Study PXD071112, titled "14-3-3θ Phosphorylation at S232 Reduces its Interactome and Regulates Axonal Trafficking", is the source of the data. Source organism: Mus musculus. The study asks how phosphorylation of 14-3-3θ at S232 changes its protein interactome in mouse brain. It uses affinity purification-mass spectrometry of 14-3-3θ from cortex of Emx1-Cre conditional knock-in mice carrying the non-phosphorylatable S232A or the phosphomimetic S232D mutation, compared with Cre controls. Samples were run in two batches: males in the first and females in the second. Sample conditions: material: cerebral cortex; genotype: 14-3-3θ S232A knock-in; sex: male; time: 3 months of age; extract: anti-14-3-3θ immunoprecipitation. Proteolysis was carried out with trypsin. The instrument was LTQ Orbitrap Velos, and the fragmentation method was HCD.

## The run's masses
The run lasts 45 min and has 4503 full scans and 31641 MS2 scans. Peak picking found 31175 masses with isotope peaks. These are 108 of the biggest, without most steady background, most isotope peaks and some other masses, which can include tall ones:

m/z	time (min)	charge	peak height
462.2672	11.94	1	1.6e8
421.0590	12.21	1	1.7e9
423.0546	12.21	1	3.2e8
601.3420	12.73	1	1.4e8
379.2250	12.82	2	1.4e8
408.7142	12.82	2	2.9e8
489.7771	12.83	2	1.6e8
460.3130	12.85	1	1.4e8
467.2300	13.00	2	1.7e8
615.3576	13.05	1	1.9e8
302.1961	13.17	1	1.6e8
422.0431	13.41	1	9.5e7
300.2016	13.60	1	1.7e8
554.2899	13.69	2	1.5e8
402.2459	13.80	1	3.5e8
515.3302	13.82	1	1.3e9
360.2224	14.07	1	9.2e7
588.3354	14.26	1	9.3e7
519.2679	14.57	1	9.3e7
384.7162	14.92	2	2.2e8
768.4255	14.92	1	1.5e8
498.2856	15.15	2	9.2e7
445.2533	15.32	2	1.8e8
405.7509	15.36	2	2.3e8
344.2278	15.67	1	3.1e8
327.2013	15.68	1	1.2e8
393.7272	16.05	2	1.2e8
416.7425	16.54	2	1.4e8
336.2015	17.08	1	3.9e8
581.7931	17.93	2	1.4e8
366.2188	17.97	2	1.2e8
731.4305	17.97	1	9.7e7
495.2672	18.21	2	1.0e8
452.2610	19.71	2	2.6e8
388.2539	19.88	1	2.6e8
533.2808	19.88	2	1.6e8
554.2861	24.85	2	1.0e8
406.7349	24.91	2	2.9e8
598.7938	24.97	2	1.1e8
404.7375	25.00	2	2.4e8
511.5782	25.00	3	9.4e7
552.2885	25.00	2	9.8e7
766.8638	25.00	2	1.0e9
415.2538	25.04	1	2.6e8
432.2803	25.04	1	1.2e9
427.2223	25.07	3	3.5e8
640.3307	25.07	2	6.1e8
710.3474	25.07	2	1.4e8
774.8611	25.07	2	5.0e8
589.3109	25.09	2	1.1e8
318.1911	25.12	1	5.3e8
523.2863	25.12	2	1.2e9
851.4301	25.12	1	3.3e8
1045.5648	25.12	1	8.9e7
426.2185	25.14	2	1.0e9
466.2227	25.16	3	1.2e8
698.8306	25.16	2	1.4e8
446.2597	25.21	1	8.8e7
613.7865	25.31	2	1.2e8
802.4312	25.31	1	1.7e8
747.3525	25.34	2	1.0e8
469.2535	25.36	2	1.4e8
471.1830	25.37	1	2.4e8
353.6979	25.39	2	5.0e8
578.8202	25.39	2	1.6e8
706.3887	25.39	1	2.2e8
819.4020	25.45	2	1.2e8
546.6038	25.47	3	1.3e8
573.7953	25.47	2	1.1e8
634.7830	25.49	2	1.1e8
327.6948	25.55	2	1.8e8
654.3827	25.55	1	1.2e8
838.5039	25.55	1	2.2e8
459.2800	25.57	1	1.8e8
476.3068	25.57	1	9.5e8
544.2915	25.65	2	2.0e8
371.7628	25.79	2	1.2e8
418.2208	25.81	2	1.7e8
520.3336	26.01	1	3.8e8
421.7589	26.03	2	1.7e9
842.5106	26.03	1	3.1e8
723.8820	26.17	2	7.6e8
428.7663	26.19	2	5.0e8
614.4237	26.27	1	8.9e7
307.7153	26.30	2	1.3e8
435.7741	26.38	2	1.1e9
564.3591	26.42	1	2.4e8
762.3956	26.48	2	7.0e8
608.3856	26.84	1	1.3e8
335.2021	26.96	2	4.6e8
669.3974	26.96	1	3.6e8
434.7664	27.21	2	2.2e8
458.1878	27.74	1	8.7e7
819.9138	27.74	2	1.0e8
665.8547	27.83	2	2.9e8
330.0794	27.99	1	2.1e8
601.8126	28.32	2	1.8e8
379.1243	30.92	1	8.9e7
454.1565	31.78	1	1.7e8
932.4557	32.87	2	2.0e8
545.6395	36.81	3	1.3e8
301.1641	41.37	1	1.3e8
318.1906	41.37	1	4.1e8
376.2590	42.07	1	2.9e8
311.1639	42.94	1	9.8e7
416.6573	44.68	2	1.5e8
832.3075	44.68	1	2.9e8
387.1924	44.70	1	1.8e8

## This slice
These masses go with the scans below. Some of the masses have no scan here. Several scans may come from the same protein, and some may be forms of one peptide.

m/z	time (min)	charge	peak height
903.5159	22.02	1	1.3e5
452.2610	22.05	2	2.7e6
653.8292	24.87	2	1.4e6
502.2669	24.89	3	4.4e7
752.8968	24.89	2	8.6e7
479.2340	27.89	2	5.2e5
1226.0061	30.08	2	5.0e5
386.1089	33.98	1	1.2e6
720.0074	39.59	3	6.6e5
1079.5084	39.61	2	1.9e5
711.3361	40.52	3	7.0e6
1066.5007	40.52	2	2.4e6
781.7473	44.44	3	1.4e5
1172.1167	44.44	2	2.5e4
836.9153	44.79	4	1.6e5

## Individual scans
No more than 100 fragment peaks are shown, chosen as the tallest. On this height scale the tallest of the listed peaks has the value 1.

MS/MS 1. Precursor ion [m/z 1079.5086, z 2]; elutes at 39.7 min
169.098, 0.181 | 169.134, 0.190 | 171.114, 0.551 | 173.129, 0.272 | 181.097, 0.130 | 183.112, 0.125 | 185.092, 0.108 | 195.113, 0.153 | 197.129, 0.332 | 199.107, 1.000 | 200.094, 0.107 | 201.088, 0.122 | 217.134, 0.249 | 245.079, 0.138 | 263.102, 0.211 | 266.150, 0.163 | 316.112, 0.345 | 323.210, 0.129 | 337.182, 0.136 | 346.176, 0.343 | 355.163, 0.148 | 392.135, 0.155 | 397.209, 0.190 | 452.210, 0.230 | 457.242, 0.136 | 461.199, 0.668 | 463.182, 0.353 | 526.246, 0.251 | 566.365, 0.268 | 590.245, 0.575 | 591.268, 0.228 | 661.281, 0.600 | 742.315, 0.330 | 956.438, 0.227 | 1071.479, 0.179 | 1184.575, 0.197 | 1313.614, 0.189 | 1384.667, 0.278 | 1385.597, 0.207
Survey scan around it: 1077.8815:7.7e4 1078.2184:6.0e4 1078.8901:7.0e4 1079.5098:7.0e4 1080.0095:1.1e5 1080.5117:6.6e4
Top candidate: (+26)-TAFDEAIAELDTLSEESYK (strong, 90%)
Source protein: 14-3-3 protein zeta/delta (Ywhaz, P63101)
Interpreted peaks: b2 199.107 | b4 461.199 | b6 661.281 | b5 590.245 | a2 171.114 | internal AFDE 463.182 | internal DEA 316.112 | b3 346.176 | y6 742.315 | y12 1384.667 | y4 526.246 | y8 956.438 | internal FD 263.102 | y10 1184.575 | y3 397.209 | y11 1313.614 | y9 1071.479 | b2-H2O 181.097 | internal EA 201.088

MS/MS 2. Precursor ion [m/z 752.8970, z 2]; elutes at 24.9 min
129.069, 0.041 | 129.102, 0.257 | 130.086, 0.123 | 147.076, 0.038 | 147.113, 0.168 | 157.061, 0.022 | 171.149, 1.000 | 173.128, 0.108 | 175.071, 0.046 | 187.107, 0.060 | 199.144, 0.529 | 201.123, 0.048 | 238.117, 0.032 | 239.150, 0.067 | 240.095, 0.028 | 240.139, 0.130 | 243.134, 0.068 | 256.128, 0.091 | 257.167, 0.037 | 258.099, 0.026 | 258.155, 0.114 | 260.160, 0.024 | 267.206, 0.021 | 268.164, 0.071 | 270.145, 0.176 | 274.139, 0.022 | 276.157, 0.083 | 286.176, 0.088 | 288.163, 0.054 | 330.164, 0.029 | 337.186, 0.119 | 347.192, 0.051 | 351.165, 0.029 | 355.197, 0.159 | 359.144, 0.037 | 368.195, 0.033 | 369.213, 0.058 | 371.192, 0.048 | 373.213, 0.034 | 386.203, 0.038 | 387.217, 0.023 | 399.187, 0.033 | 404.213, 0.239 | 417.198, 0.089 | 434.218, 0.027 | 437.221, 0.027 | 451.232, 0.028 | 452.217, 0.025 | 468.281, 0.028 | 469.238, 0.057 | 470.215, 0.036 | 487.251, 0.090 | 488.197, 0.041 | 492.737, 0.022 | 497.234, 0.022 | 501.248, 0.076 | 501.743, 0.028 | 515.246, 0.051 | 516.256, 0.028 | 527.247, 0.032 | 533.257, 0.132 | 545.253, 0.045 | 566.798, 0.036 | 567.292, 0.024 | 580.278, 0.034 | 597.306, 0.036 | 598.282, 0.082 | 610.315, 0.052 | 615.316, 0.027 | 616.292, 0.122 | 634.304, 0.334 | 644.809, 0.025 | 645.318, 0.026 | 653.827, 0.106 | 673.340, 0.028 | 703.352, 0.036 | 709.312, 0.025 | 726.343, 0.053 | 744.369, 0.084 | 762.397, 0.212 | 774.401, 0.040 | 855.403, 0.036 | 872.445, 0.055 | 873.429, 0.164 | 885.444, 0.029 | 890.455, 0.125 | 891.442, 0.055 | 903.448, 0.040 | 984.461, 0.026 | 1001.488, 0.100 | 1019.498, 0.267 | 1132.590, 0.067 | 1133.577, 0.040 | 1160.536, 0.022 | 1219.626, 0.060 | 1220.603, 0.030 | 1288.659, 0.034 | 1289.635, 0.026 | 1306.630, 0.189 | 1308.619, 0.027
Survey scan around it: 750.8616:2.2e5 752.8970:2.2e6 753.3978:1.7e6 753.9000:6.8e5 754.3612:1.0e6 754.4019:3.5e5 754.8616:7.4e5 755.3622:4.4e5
Top candidate: VVSSIEQKTEGAEK (very strong, 99%)
Source protein: 14-3-3 protein zeta/delta (Ywhaz, P63101)
Interpreted peaks: a2 171.149 | b2 199.144 | y6 634.304 | y9 1019.498 | y1-H2O 129.102 | y4 404.213 | y7 762.397 | y12 1306.630 | y1 147.113 | y8-NH3 873.429 | b4-H2O 355.197 | y5 533.257 | y8 890.455 | y1-NH3 130.086 | y6-H2O 616.292 | internal SI-CO 173.128 | y12++ 653.827 | y9-H2O 1001.488 | internal VSS-H2O 256.128 | internal EQKT 487.251 | internal SSIE 417.198 | b3 286.176 | y2 276.157 | y9-H2O++ 501.248 | b3-H2O 268.164 | internal IE 243.134 | y10 1132.590 | y11 1219.626 | internal VS 187.107 | y8-H2O 872.445 | y11++ 610.315 | y3 347.192 | y5-H2O 515.246 | internal SI 201.123 | internal IEQ 371.192 | internal SS 175.071 | internal SS-CO 147.076 | y4-H2O 386.203 | y10++ 566.798 | y13++ 703.352 | b4 373.213 | y3-NH3 330.164 | y9-NH3++ 501.743 | b5-H2O 468.281 | y8-NH3++ 437.221 | b12++ 615.316 | y12-NH3++ 645.318 | y12-NH3 1289.635 | internal SS-H2O 157.061 | internal VSS 274.139

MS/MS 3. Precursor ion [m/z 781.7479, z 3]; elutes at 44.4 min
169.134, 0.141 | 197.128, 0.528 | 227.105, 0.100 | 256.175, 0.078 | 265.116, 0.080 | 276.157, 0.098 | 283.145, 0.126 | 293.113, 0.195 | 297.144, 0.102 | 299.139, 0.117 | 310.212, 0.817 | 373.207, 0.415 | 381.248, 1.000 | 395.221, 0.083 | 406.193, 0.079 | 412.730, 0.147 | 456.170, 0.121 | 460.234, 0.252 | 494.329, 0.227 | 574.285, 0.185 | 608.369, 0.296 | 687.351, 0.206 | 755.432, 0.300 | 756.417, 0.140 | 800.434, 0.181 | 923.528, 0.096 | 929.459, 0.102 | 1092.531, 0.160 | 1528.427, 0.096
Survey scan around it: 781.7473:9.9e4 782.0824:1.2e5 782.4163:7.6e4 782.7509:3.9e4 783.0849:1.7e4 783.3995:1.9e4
Top candidate: (+26)-LGLALNFSVFYYEILNSPEK (strong, 90%)
Source protein: 14-3-3 protein zeta/delta (Ywhaz, P63101) (or a close relative)
Interpreted peaks: b4 381.248 | b3 310.212 | b2 197.128 | y3 373.207 | b7 755.432 | b6 608.369 | y4 460.234 | b5 494.329 | internal YE 293.113 | y5 574.285 | a2 169.134 | y2 276.157 | b9-H2O 923.528 | internal YE-CO 265.116 | internal YEI 406.193

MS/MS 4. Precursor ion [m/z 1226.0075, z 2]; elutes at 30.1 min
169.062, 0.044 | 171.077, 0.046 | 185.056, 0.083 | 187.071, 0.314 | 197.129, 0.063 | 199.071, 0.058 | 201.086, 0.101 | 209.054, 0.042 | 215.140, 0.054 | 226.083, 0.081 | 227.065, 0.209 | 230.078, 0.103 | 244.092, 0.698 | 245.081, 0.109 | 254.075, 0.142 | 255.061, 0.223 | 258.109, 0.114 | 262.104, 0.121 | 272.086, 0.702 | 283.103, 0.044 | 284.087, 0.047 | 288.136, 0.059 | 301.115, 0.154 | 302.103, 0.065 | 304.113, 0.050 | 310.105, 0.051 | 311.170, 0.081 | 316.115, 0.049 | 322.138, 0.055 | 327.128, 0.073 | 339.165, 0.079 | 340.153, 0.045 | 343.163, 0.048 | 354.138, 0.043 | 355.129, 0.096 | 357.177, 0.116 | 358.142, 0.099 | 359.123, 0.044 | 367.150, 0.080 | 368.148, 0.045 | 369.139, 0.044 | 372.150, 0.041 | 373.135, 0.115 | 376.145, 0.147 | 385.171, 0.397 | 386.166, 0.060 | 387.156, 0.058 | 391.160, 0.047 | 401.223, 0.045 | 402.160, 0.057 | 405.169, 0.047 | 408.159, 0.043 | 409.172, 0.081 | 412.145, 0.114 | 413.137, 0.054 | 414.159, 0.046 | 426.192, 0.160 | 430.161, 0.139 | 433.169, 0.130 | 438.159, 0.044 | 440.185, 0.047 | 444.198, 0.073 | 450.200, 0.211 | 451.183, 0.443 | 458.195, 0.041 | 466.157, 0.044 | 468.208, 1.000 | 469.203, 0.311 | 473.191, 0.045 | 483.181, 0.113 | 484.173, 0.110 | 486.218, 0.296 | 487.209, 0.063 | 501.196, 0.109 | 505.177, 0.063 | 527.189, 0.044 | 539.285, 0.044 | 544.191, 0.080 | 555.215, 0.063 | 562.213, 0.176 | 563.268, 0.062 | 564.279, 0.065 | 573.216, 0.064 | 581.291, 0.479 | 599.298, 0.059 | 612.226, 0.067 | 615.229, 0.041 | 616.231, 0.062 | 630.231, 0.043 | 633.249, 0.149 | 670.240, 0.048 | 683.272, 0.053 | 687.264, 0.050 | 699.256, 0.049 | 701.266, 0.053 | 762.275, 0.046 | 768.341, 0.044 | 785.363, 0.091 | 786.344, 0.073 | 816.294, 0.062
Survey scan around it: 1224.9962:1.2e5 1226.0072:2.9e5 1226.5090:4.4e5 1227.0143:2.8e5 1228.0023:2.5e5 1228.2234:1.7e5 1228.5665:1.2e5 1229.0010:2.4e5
Top candidate: (ac)-DNLTLWTSDTQGDEAEAGEGGEN (weak, 40%); else something unlisted (weak, 60%)
Source protein: 14-3-3 protein zeta/delta (Ywhaz, P63101), if the peptide is right
Interpreted peaks: b4-H2O 468.208 | b2 272.086 | a2 244.092 | b5-H2O 581.291 | b3 385.171 | internal GE 187.071 | b4 486.218 | b2-NH3 255.061 | y6 562.213 | y3-H2O 301.115 | y7 633.249 | y4 376.145 | b2-H2O 254.075 | y2 262.104 | a3 357.177 | internal GDEA 373.135 | internal EAG 258.109 | y2-NH3 245.081 | internal EA 201.086 | y4-H2O 358.142 | y6-H2O 544.191 | y3-NH3 302.103 | internal LT-H2O 197.129 | y7-NH3 616.231 | y9-NH3 816.294 | b5 599.298 | internal WT 288.136 | internal DTQG 402.160 | internal LT 215.140 | internal TSD 304.113 | internal DEA 316.115 | b3-NH3 368.148 | y4-NH3 359.123 | internal GE-H2O 169.062 | y7-H2O 615.229

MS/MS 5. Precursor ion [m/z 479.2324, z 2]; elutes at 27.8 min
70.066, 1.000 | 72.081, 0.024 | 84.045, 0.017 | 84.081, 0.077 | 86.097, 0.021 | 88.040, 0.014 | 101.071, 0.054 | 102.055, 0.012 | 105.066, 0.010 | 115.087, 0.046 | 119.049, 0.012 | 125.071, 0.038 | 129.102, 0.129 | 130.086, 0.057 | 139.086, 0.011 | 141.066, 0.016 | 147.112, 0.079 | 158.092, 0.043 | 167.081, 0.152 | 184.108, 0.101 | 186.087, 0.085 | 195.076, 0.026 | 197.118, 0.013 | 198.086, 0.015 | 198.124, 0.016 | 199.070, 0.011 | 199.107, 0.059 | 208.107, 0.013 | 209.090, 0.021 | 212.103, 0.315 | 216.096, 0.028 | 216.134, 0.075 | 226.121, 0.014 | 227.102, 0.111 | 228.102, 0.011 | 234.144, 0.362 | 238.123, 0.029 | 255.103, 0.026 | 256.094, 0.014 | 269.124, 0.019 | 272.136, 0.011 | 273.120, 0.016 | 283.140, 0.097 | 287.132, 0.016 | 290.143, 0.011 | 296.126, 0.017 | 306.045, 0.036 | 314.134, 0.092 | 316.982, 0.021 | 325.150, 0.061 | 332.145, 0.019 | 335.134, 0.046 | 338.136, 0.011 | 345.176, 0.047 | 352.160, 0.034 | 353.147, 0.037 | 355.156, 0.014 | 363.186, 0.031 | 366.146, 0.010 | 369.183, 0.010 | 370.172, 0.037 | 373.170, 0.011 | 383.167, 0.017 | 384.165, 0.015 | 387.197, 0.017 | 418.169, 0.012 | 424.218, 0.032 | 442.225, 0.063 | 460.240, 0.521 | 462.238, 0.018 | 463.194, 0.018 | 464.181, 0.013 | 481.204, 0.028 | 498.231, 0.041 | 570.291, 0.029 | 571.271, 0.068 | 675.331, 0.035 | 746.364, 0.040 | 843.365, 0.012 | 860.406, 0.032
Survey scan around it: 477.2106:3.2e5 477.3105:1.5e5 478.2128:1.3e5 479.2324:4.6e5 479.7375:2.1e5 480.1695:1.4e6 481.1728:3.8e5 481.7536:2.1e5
Top candidate: PNASQPESK (strong, 90%)
Source protein: 14-3-3 protein zeta/delta (Ywhaz, P63101)
Interpreted peaks: P immonium 70.066 | y4 460.240 | y2 234.144 | b2 212.103 | y1-H2O 129.102 | internal PE 227.102 | a2 184.108 | b3 283.140 | internal PES 314.134 | internal NA 186.087 | y1 147.112 | K-NH3 immonium 84.081 | y2-H2O 216.134 | y5-NH3 571.271 | y4-H2O 442.225 | internal PE-CO 199.107 | y1-NH3 130.086 | Q immonium 101.071 | y3-H2O 345.176 | internal NA-CO 158.092 | b5 498.231 | y7 746.364 | b4 370.172 | b4-NH3 353.147 | y6 675.331 | b4-H2O 352.160 | y8 860.406 | y3 363.186 | y5-H2O 570.291 | internal SQ 216.096 | b5-NH3 481.204 | b2-NH3 195.076 | internal PE-H2O 209.090 | E-H2O immonium 84.045 | internal PES-H2O 296.126 | internal NAS 273.120 | internal SQ-H2O 198.086 | E immonium 102.055

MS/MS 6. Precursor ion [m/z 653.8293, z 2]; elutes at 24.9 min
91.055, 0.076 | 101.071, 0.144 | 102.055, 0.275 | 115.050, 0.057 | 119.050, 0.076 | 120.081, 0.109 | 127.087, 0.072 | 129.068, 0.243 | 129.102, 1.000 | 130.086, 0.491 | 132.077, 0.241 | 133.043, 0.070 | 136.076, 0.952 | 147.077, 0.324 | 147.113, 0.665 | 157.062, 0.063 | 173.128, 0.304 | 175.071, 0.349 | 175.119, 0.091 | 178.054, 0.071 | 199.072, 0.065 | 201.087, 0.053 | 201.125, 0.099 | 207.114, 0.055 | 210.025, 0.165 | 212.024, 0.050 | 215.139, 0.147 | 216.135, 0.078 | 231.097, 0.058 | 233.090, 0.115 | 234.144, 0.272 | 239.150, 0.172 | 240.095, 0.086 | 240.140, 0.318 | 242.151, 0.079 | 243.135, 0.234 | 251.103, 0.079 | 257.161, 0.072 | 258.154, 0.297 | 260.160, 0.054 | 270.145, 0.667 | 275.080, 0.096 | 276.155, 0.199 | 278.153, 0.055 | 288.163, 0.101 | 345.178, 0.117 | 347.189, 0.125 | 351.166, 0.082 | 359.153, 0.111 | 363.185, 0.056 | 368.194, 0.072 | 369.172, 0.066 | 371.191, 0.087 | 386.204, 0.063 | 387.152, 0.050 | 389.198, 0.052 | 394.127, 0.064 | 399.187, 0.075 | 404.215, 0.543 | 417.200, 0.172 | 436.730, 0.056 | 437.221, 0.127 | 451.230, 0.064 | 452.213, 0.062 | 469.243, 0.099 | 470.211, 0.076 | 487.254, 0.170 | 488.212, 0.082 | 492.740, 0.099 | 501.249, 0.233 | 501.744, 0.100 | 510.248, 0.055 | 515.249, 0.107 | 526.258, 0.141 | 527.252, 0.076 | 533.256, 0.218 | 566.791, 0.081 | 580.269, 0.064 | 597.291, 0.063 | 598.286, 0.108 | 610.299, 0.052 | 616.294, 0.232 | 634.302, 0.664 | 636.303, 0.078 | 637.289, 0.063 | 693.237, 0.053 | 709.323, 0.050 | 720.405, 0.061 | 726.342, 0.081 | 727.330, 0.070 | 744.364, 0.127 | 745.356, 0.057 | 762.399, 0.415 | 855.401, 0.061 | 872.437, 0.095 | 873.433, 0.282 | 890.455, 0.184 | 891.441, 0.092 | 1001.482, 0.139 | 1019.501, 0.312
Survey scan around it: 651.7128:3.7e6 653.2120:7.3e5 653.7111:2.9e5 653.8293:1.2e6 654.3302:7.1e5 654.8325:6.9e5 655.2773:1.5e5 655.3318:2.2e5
Relative to scan 2, this peptide measures about 198.14 Da lighter. The two peak together, so the shorter may have broken off the longer in the ion source. The peaks in common include that scan's y3, y4, y5, y6, y7, y8, y9 and y10++. Shifted by that mass: scan 2's b4 to 175.071 (b2 here).
Top candidate: SSIEQKTEGAEK (very strong, 99%)
Source protein: 14-3-3 protein zeta/delta (Ywhaz, P63101)
Interpreted peaks: y1-H2O 129.102 | b3-H2O 270.145 | y1 147.113 | y6 634.302 | y4 404.215 | y1-NH3 130.086 | y7 762.399 | b2 175.071 | a2 147.077 | y9 1019.501 | internal SI-CO 173.128 | y8-NH3 873.433 | E immonium 102.055 | internal IE 243.135 | y9-H2O++ 501.249 | y6-H2O 616.294 | y5 533.256 | y2 276.155 | y8 890.455 | b4 417.200 | internal EQKT 487.254 | internal IE-CO 215.139 | Q immonium 101.071 | y9-H2O 1001.482 | y8-NH3++ 437.221 | y3 347.189 | internal TEGA 359.153 | y5-H2O 515.249 | y9-NH3++ 501.744 | internal SI 201.125 | y8-H2O 872.437 | internal IEQ 371.191 | y10++ 566.791 | b5-H2O 527.252 | b4-H2O 399.187 | internal QK 257.161 | b2-H2O 157.062 | y4-H2O 386.204 | internal TE 231.097 | y8-H2O++ 436.730 | y9++ 510.248 | a3 260.160 | internal AE 201.087 | internal EGAE 387.152

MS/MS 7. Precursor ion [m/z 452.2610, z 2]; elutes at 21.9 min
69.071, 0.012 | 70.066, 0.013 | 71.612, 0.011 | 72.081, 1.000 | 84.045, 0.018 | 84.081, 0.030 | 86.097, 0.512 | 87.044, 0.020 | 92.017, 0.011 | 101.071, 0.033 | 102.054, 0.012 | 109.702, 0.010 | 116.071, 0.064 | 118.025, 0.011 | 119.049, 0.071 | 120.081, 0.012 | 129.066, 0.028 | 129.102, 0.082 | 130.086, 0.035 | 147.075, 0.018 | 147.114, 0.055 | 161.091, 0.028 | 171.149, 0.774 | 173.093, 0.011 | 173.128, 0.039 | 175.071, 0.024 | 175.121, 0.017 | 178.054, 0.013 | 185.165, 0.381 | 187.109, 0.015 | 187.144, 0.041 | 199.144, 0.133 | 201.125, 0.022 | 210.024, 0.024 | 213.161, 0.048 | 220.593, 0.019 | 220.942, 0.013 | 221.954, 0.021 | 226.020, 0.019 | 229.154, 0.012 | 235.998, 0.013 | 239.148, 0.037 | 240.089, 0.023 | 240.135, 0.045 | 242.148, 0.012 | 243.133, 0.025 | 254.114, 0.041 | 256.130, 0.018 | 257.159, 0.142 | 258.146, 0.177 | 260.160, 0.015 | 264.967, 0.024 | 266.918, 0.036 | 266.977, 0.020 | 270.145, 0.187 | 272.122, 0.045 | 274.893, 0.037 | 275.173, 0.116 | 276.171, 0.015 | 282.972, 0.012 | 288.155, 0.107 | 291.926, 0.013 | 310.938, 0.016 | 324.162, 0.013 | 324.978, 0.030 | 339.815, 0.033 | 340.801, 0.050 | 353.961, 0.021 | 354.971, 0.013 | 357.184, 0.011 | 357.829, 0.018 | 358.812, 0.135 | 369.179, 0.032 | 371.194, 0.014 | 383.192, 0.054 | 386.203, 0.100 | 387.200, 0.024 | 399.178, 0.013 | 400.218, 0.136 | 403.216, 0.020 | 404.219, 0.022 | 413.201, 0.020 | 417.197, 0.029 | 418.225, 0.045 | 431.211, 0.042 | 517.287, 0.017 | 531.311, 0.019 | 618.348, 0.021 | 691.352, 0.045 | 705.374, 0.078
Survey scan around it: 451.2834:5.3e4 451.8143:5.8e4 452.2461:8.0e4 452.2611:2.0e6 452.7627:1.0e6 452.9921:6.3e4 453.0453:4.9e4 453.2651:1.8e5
Against scan 2, the neutral mass is about 601.27 Da lighter. The peaks in common include scan 2's b2 and y1. Moved by the same mass: scan 2's y9 to 418.225 (y3 here), y10 to 531.311 (y4 here), y11 to 618.348 (y5 here), y12 to 705.374 (y6 here).
Top candidate: VVSSIE(me)QK (strong, 90%)
Source protein: 14-3-3 protein zeta/delta (Ywhaz, P63101)
Interpreted peaks: V immonium 72.081 | a2 171.149 | L/I immonium 86.097 | internal SSI-H2O 270.145 | y2-NH3 258.146 | y4-H2O++ 257.159 | y3-H2O 400.218 | b2 199.144 | y2 275.173 | internal SSI 288.155 | y1-H2O 129.102 | y6 705.374 | y1 147.114 | y3 418.225 | internal E(me)Q 272.122 | internal SSIE(me) 431.211 | internal E(me)Q-H2O 254.114 | internal SI-CO 173.128 | y1-NH3 130.086 | Q immonium 101.071 | K-NH3 immonium 84.081 | internal SS 175.071 | internal SI 201.125 | y5 618.348 | y4 531.311 | internal SS-CO 147.075 | Q-NH3 immonium 84.045 | internal VS 187.109

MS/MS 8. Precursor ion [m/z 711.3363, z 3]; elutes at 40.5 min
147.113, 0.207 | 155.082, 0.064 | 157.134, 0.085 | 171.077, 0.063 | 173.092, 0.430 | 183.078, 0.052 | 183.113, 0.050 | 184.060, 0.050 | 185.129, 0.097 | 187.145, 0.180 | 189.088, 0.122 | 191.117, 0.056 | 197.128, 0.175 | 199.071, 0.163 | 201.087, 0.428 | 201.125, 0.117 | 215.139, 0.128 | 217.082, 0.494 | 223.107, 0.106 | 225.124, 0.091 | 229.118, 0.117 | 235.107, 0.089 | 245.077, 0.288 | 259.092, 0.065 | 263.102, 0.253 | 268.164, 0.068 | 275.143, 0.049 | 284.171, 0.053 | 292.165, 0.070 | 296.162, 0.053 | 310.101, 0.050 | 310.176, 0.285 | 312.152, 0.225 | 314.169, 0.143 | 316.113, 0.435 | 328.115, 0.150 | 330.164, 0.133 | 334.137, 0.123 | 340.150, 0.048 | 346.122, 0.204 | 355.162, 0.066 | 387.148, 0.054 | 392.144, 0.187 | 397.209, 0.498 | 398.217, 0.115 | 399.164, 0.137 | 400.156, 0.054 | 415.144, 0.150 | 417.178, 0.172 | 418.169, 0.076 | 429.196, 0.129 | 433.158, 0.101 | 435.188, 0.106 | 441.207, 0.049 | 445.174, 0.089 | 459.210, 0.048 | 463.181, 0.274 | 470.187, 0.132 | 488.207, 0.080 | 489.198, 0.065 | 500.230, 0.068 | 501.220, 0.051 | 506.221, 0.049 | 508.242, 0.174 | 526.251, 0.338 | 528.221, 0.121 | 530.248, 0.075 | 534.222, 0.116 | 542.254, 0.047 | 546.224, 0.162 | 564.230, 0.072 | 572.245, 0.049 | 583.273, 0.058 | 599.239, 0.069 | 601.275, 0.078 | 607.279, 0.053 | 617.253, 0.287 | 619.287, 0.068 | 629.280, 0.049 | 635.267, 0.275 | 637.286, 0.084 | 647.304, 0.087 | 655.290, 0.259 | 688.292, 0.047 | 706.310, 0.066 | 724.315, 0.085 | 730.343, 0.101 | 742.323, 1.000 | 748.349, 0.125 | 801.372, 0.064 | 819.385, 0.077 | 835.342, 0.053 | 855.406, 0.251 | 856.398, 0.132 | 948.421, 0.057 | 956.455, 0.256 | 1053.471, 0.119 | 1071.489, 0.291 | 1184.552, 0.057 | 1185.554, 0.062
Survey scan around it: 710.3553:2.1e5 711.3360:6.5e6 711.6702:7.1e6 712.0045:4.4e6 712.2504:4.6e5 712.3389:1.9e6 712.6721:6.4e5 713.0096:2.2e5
Against scan 1, this peptide measures about 26.02 Da lighter. Recurring here: scan 1's y3, y4, y6, y8, y9 and y10. Shifted by that mass: scan 1's b2 to 173.092, b4 to 435.188, b5 to 564.230, b6 to 635.267.
Top candidate: TAFDEAIAELDTLSEESYK (very strong, 99%)
Source protein: 14-3-3 protein zeta/delta (Ywhaz, P63101)
Interpreted peaks: y6 742.323 | y3 397.209 | internal DT 217.082 | internal DEA 316.113 | b2 173.092 | internal EA 201.087 | y4 526.251 | y9 1071.489 | internal DE 245.077 | b6-H2O 617.253 | y2 310.176 | b6 635.267 | internal AFDE 463.181 | y5 655.290 | y8 956.455 | internal FD 263.102 | y7 855.406 | internal LDT-H2O 312.152 | y1 147.113 | internal SEE 346.122 | internal FDE 392.144 | internal TL-CO 187.145 | internal TL-H2O 197.128 | y4-H2O 508.242 | b4-H2O 417.178 | internal DT-H2O 199.071 | b5-H2O 546.224 | internal SEE-H2O 328.115 | internal EAI 314.169 | internal LDT 330.164 | internal DEAI 429.196 | internal TL 215.139 | b7 748.349 | internal AFD 334.137 | internal DT-CO 189.088 | y9-H2O 1053.471 | internal LD 229.118 | internal LS 201.125 | b4 435.188 | b7-H2O 730.343 | internal SEES 433.158 | internal AI 185.129 | internal FD-CO 235.107 | y6-H2O 724.315 | internal AI-CO 157.134 | y5-H2O 637.286 | b8 819.385 | b5 564.230 | a3 292.165 | internal EE 259.092 | b2-H2O 155.082 | b8-H2O 801.372 | y10 isotope 1185.554 | y10 1184.552 | b9 948.421 | internal EAI-H2O 296.162 | internal EA-H2O 183.078 | internal LS-H2O 183.113 | internal ELDT 459.210

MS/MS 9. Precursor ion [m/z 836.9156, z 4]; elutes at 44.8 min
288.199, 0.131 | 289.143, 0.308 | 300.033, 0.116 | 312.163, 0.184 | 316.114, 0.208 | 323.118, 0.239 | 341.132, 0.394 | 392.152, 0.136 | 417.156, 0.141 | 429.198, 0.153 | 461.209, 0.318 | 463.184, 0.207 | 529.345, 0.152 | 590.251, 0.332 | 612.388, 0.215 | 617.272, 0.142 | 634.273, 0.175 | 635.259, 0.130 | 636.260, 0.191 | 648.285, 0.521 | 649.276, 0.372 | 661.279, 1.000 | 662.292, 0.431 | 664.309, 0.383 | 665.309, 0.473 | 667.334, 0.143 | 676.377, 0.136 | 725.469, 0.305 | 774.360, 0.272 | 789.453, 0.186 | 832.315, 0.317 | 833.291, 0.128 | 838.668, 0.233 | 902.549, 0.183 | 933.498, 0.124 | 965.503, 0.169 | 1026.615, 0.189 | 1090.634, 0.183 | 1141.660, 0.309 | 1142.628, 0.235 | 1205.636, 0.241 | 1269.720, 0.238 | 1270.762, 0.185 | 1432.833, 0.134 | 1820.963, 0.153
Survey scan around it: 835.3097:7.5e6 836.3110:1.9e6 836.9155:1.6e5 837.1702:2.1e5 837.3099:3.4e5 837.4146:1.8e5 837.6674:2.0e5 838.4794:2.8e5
Top candidate: (+26)-TAFDEAIAELDTLSEESYKDSTLIM(ox)QLLR (weak, 40%); else something unlisted (weak, 60%)
Source protein: 14-3-3 protein zeta/delta (Ywhaz, P63101), if the peptide is right
Interpreted peaks: b6 661.279 | b5 590.251 | b4 461.209 | b7 774.360 | y10 1205.636 | internal DEA 316.114 | y6 789.453 | y7 902.549 | y9 1090.634 | internal DEAI 429.198 | y4 529.345 | y5 676.377 | y2 288.199

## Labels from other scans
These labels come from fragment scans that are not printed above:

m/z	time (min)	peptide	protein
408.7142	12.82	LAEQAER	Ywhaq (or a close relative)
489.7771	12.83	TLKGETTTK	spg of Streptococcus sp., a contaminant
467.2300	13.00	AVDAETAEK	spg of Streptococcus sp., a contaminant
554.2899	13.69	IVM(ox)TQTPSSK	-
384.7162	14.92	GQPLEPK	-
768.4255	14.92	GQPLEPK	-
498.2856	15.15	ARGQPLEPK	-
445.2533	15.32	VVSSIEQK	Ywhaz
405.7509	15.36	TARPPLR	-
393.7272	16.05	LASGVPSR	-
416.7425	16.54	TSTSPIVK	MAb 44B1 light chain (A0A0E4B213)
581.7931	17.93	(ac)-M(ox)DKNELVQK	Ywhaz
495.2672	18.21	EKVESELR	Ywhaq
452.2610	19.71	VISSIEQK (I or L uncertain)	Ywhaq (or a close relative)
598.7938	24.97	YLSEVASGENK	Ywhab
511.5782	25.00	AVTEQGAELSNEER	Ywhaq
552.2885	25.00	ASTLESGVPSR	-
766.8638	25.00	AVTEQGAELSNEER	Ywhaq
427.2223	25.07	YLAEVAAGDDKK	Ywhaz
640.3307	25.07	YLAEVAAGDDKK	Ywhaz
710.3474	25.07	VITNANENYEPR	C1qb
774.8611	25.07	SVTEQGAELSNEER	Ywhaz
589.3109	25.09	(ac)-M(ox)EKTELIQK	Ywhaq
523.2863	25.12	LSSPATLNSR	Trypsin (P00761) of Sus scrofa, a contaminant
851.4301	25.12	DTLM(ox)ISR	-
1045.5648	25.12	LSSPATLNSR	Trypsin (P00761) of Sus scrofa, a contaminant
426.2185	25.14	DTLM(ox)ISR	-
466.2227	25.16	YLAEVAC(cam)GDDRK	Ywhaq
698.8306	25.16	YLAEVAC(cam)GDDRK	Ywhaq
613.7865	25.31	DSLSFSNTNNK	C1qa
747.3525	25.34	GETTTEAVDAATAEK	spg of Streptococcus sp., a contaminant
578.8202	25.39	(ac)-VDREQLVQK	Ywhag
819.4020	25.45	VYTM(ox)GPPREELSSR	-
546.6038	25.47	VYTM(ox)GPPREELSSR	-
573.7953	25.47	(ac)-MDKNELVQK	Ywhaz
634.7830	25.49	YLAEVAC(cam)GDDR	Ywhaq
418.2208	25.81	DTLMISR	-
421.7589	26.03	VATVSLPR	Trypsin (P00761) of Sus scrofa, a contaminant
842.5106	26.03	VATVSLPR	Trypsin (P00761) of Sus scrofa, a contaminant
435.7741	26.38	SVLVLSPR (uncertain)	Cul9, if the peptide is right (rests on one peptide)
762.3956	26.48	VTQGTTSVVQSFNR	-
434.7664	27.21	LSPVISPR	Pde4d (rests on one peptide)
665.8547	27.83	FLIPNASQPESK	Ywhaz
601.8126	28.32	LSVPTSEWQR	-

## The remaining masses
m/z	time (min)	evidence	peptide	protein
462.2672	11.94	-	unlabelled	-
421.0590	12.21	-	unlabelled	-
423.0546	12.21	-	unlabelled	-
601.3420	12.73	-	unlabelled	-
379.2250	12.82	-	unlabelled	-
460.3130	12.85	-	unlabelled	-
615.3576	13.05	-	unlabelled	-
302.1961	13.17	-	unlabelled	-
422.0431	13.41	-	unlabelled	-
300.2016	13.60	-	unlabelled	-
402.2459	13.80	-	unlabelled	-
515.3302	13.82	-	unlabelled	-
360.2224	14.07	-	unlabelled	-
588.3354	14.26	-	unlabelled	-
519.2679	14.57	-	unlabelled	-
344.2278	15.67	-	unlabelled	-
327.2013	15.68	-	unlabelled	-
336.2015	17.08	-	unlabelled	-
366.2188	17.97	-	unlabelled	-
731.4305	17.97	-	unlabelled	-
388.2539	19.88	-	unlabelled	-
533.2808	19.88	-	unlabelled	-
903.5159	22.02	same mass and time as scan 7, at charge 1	VVSSIE(me)QK	Ywhaz
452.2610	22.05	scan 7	VVSSIE(me)QK	Ywhaz
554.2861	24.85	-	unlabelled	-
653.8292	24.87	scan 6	SSIEQKTEGAEK	Ywhaz
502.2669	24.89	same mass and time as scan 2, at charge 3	VVSSIEQKTEGAEK	Ywhaz
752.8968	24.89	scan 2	VVSSIEQKTEGAEK	Ywhaz
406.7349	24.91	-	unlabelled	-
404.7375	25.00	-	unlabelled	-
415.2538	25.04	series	likely an ethoxylated polymer, one of a series 44.026 Da apart in neutral mass	-
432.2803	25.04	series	likely an ethoxylated polymer, one of a series 44.026 Da apart in neutral mass	-
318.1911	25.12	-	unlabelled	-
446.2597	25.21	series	likely an ethoxylated polymer, one of a series 44.026 Da apart in neutral mass	-
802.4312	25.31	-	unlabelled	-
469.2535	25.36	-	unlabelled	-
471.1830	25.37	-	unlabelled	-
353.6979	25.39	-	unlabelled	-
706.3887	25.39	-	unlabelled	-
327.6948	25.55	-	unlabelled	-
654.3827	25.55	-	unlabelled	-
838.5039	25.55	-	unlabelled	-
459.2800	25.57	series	likely an ethoxylated polymer, one of a series 44.026 Da apart in neutral mass	-
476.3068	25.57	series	likely an ethoxylated polymer, one of a series 44.026 Da apart in neutral mass	-
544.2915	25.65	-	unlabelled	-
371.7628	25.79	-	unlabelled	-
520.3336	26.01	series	likely an ethoxylated polymer, one of a series 44.026 Da apart in neutral mass	-
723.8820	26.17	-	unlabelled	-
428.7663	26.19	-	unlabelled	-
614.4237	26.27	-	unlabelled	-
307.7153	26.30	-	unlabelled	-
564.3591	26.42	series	likely an ethoxylated polymer, one of a series 44.026 Da apart in neutral mass	-
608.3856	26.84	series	likely an ethoxylated polymer, one of a series 44.026 Da apart in neutral mass	-
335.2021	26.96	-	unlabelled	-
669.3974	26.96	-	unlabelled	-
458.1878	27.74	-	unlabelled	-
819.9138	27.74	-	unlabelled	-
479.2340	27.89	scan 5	PNASQPESK	Ywhaz
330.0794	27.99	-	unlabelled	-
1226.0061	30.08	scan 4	(ac)-DNLTLWTSDTQGDEAEAGEGGEN (only a guess)	Ywhaz, if the peptide is right
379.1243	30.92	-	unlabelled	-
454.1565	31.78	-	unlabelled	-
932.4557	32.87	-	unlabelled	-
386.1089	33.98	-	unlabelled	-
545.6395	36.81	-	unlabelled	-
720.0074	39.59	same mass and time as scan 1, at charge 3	(+26)-TAFDEAIAELDTLSEESYK	Ywhaz
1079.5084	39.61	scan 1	(+26)-TAFDEAIAELDTLSEESYK	Ywhaz
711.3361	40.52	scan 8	TAFDEAIAELDTLSEESYK	Ywhaz
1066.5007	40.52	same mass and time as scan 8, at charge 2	TAFDEAIAELDTLSEESYK	Ywhaz
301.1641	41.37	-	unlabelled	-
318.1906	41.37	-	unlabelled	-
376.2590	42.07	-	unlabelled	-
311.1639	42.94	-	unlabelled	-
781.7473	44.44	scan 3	(+26)-LGLALNFSVFYYEILNSPEK	Ywhaz (or a close relative)
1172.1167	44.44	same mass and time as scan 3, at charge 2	(+26)-LGLALNFSVFYYEILNSPEK	Ywhaz (or a close relative)
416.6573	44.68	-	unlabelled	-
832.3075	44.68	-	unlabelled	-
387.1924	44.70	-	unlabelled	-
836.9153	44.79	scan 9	(+26)-TAFDEAIAELDTLSEESYKDSTLIM(ox)QLLR (only a guess)	Ywhaz, if the peptide is right

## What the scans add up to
- Scans 1, 2, 3, 5, 6, 7 and 8: 6 peptides of 14-3-3 protein zeta/delta (Ywhaz, P63101). These scans cover residues 61-74, 107-115, 168-187 and 194-212 of its 245 residues. 1 of the peptides could also come from a close relative. Scans 4 and 9 may belong here too.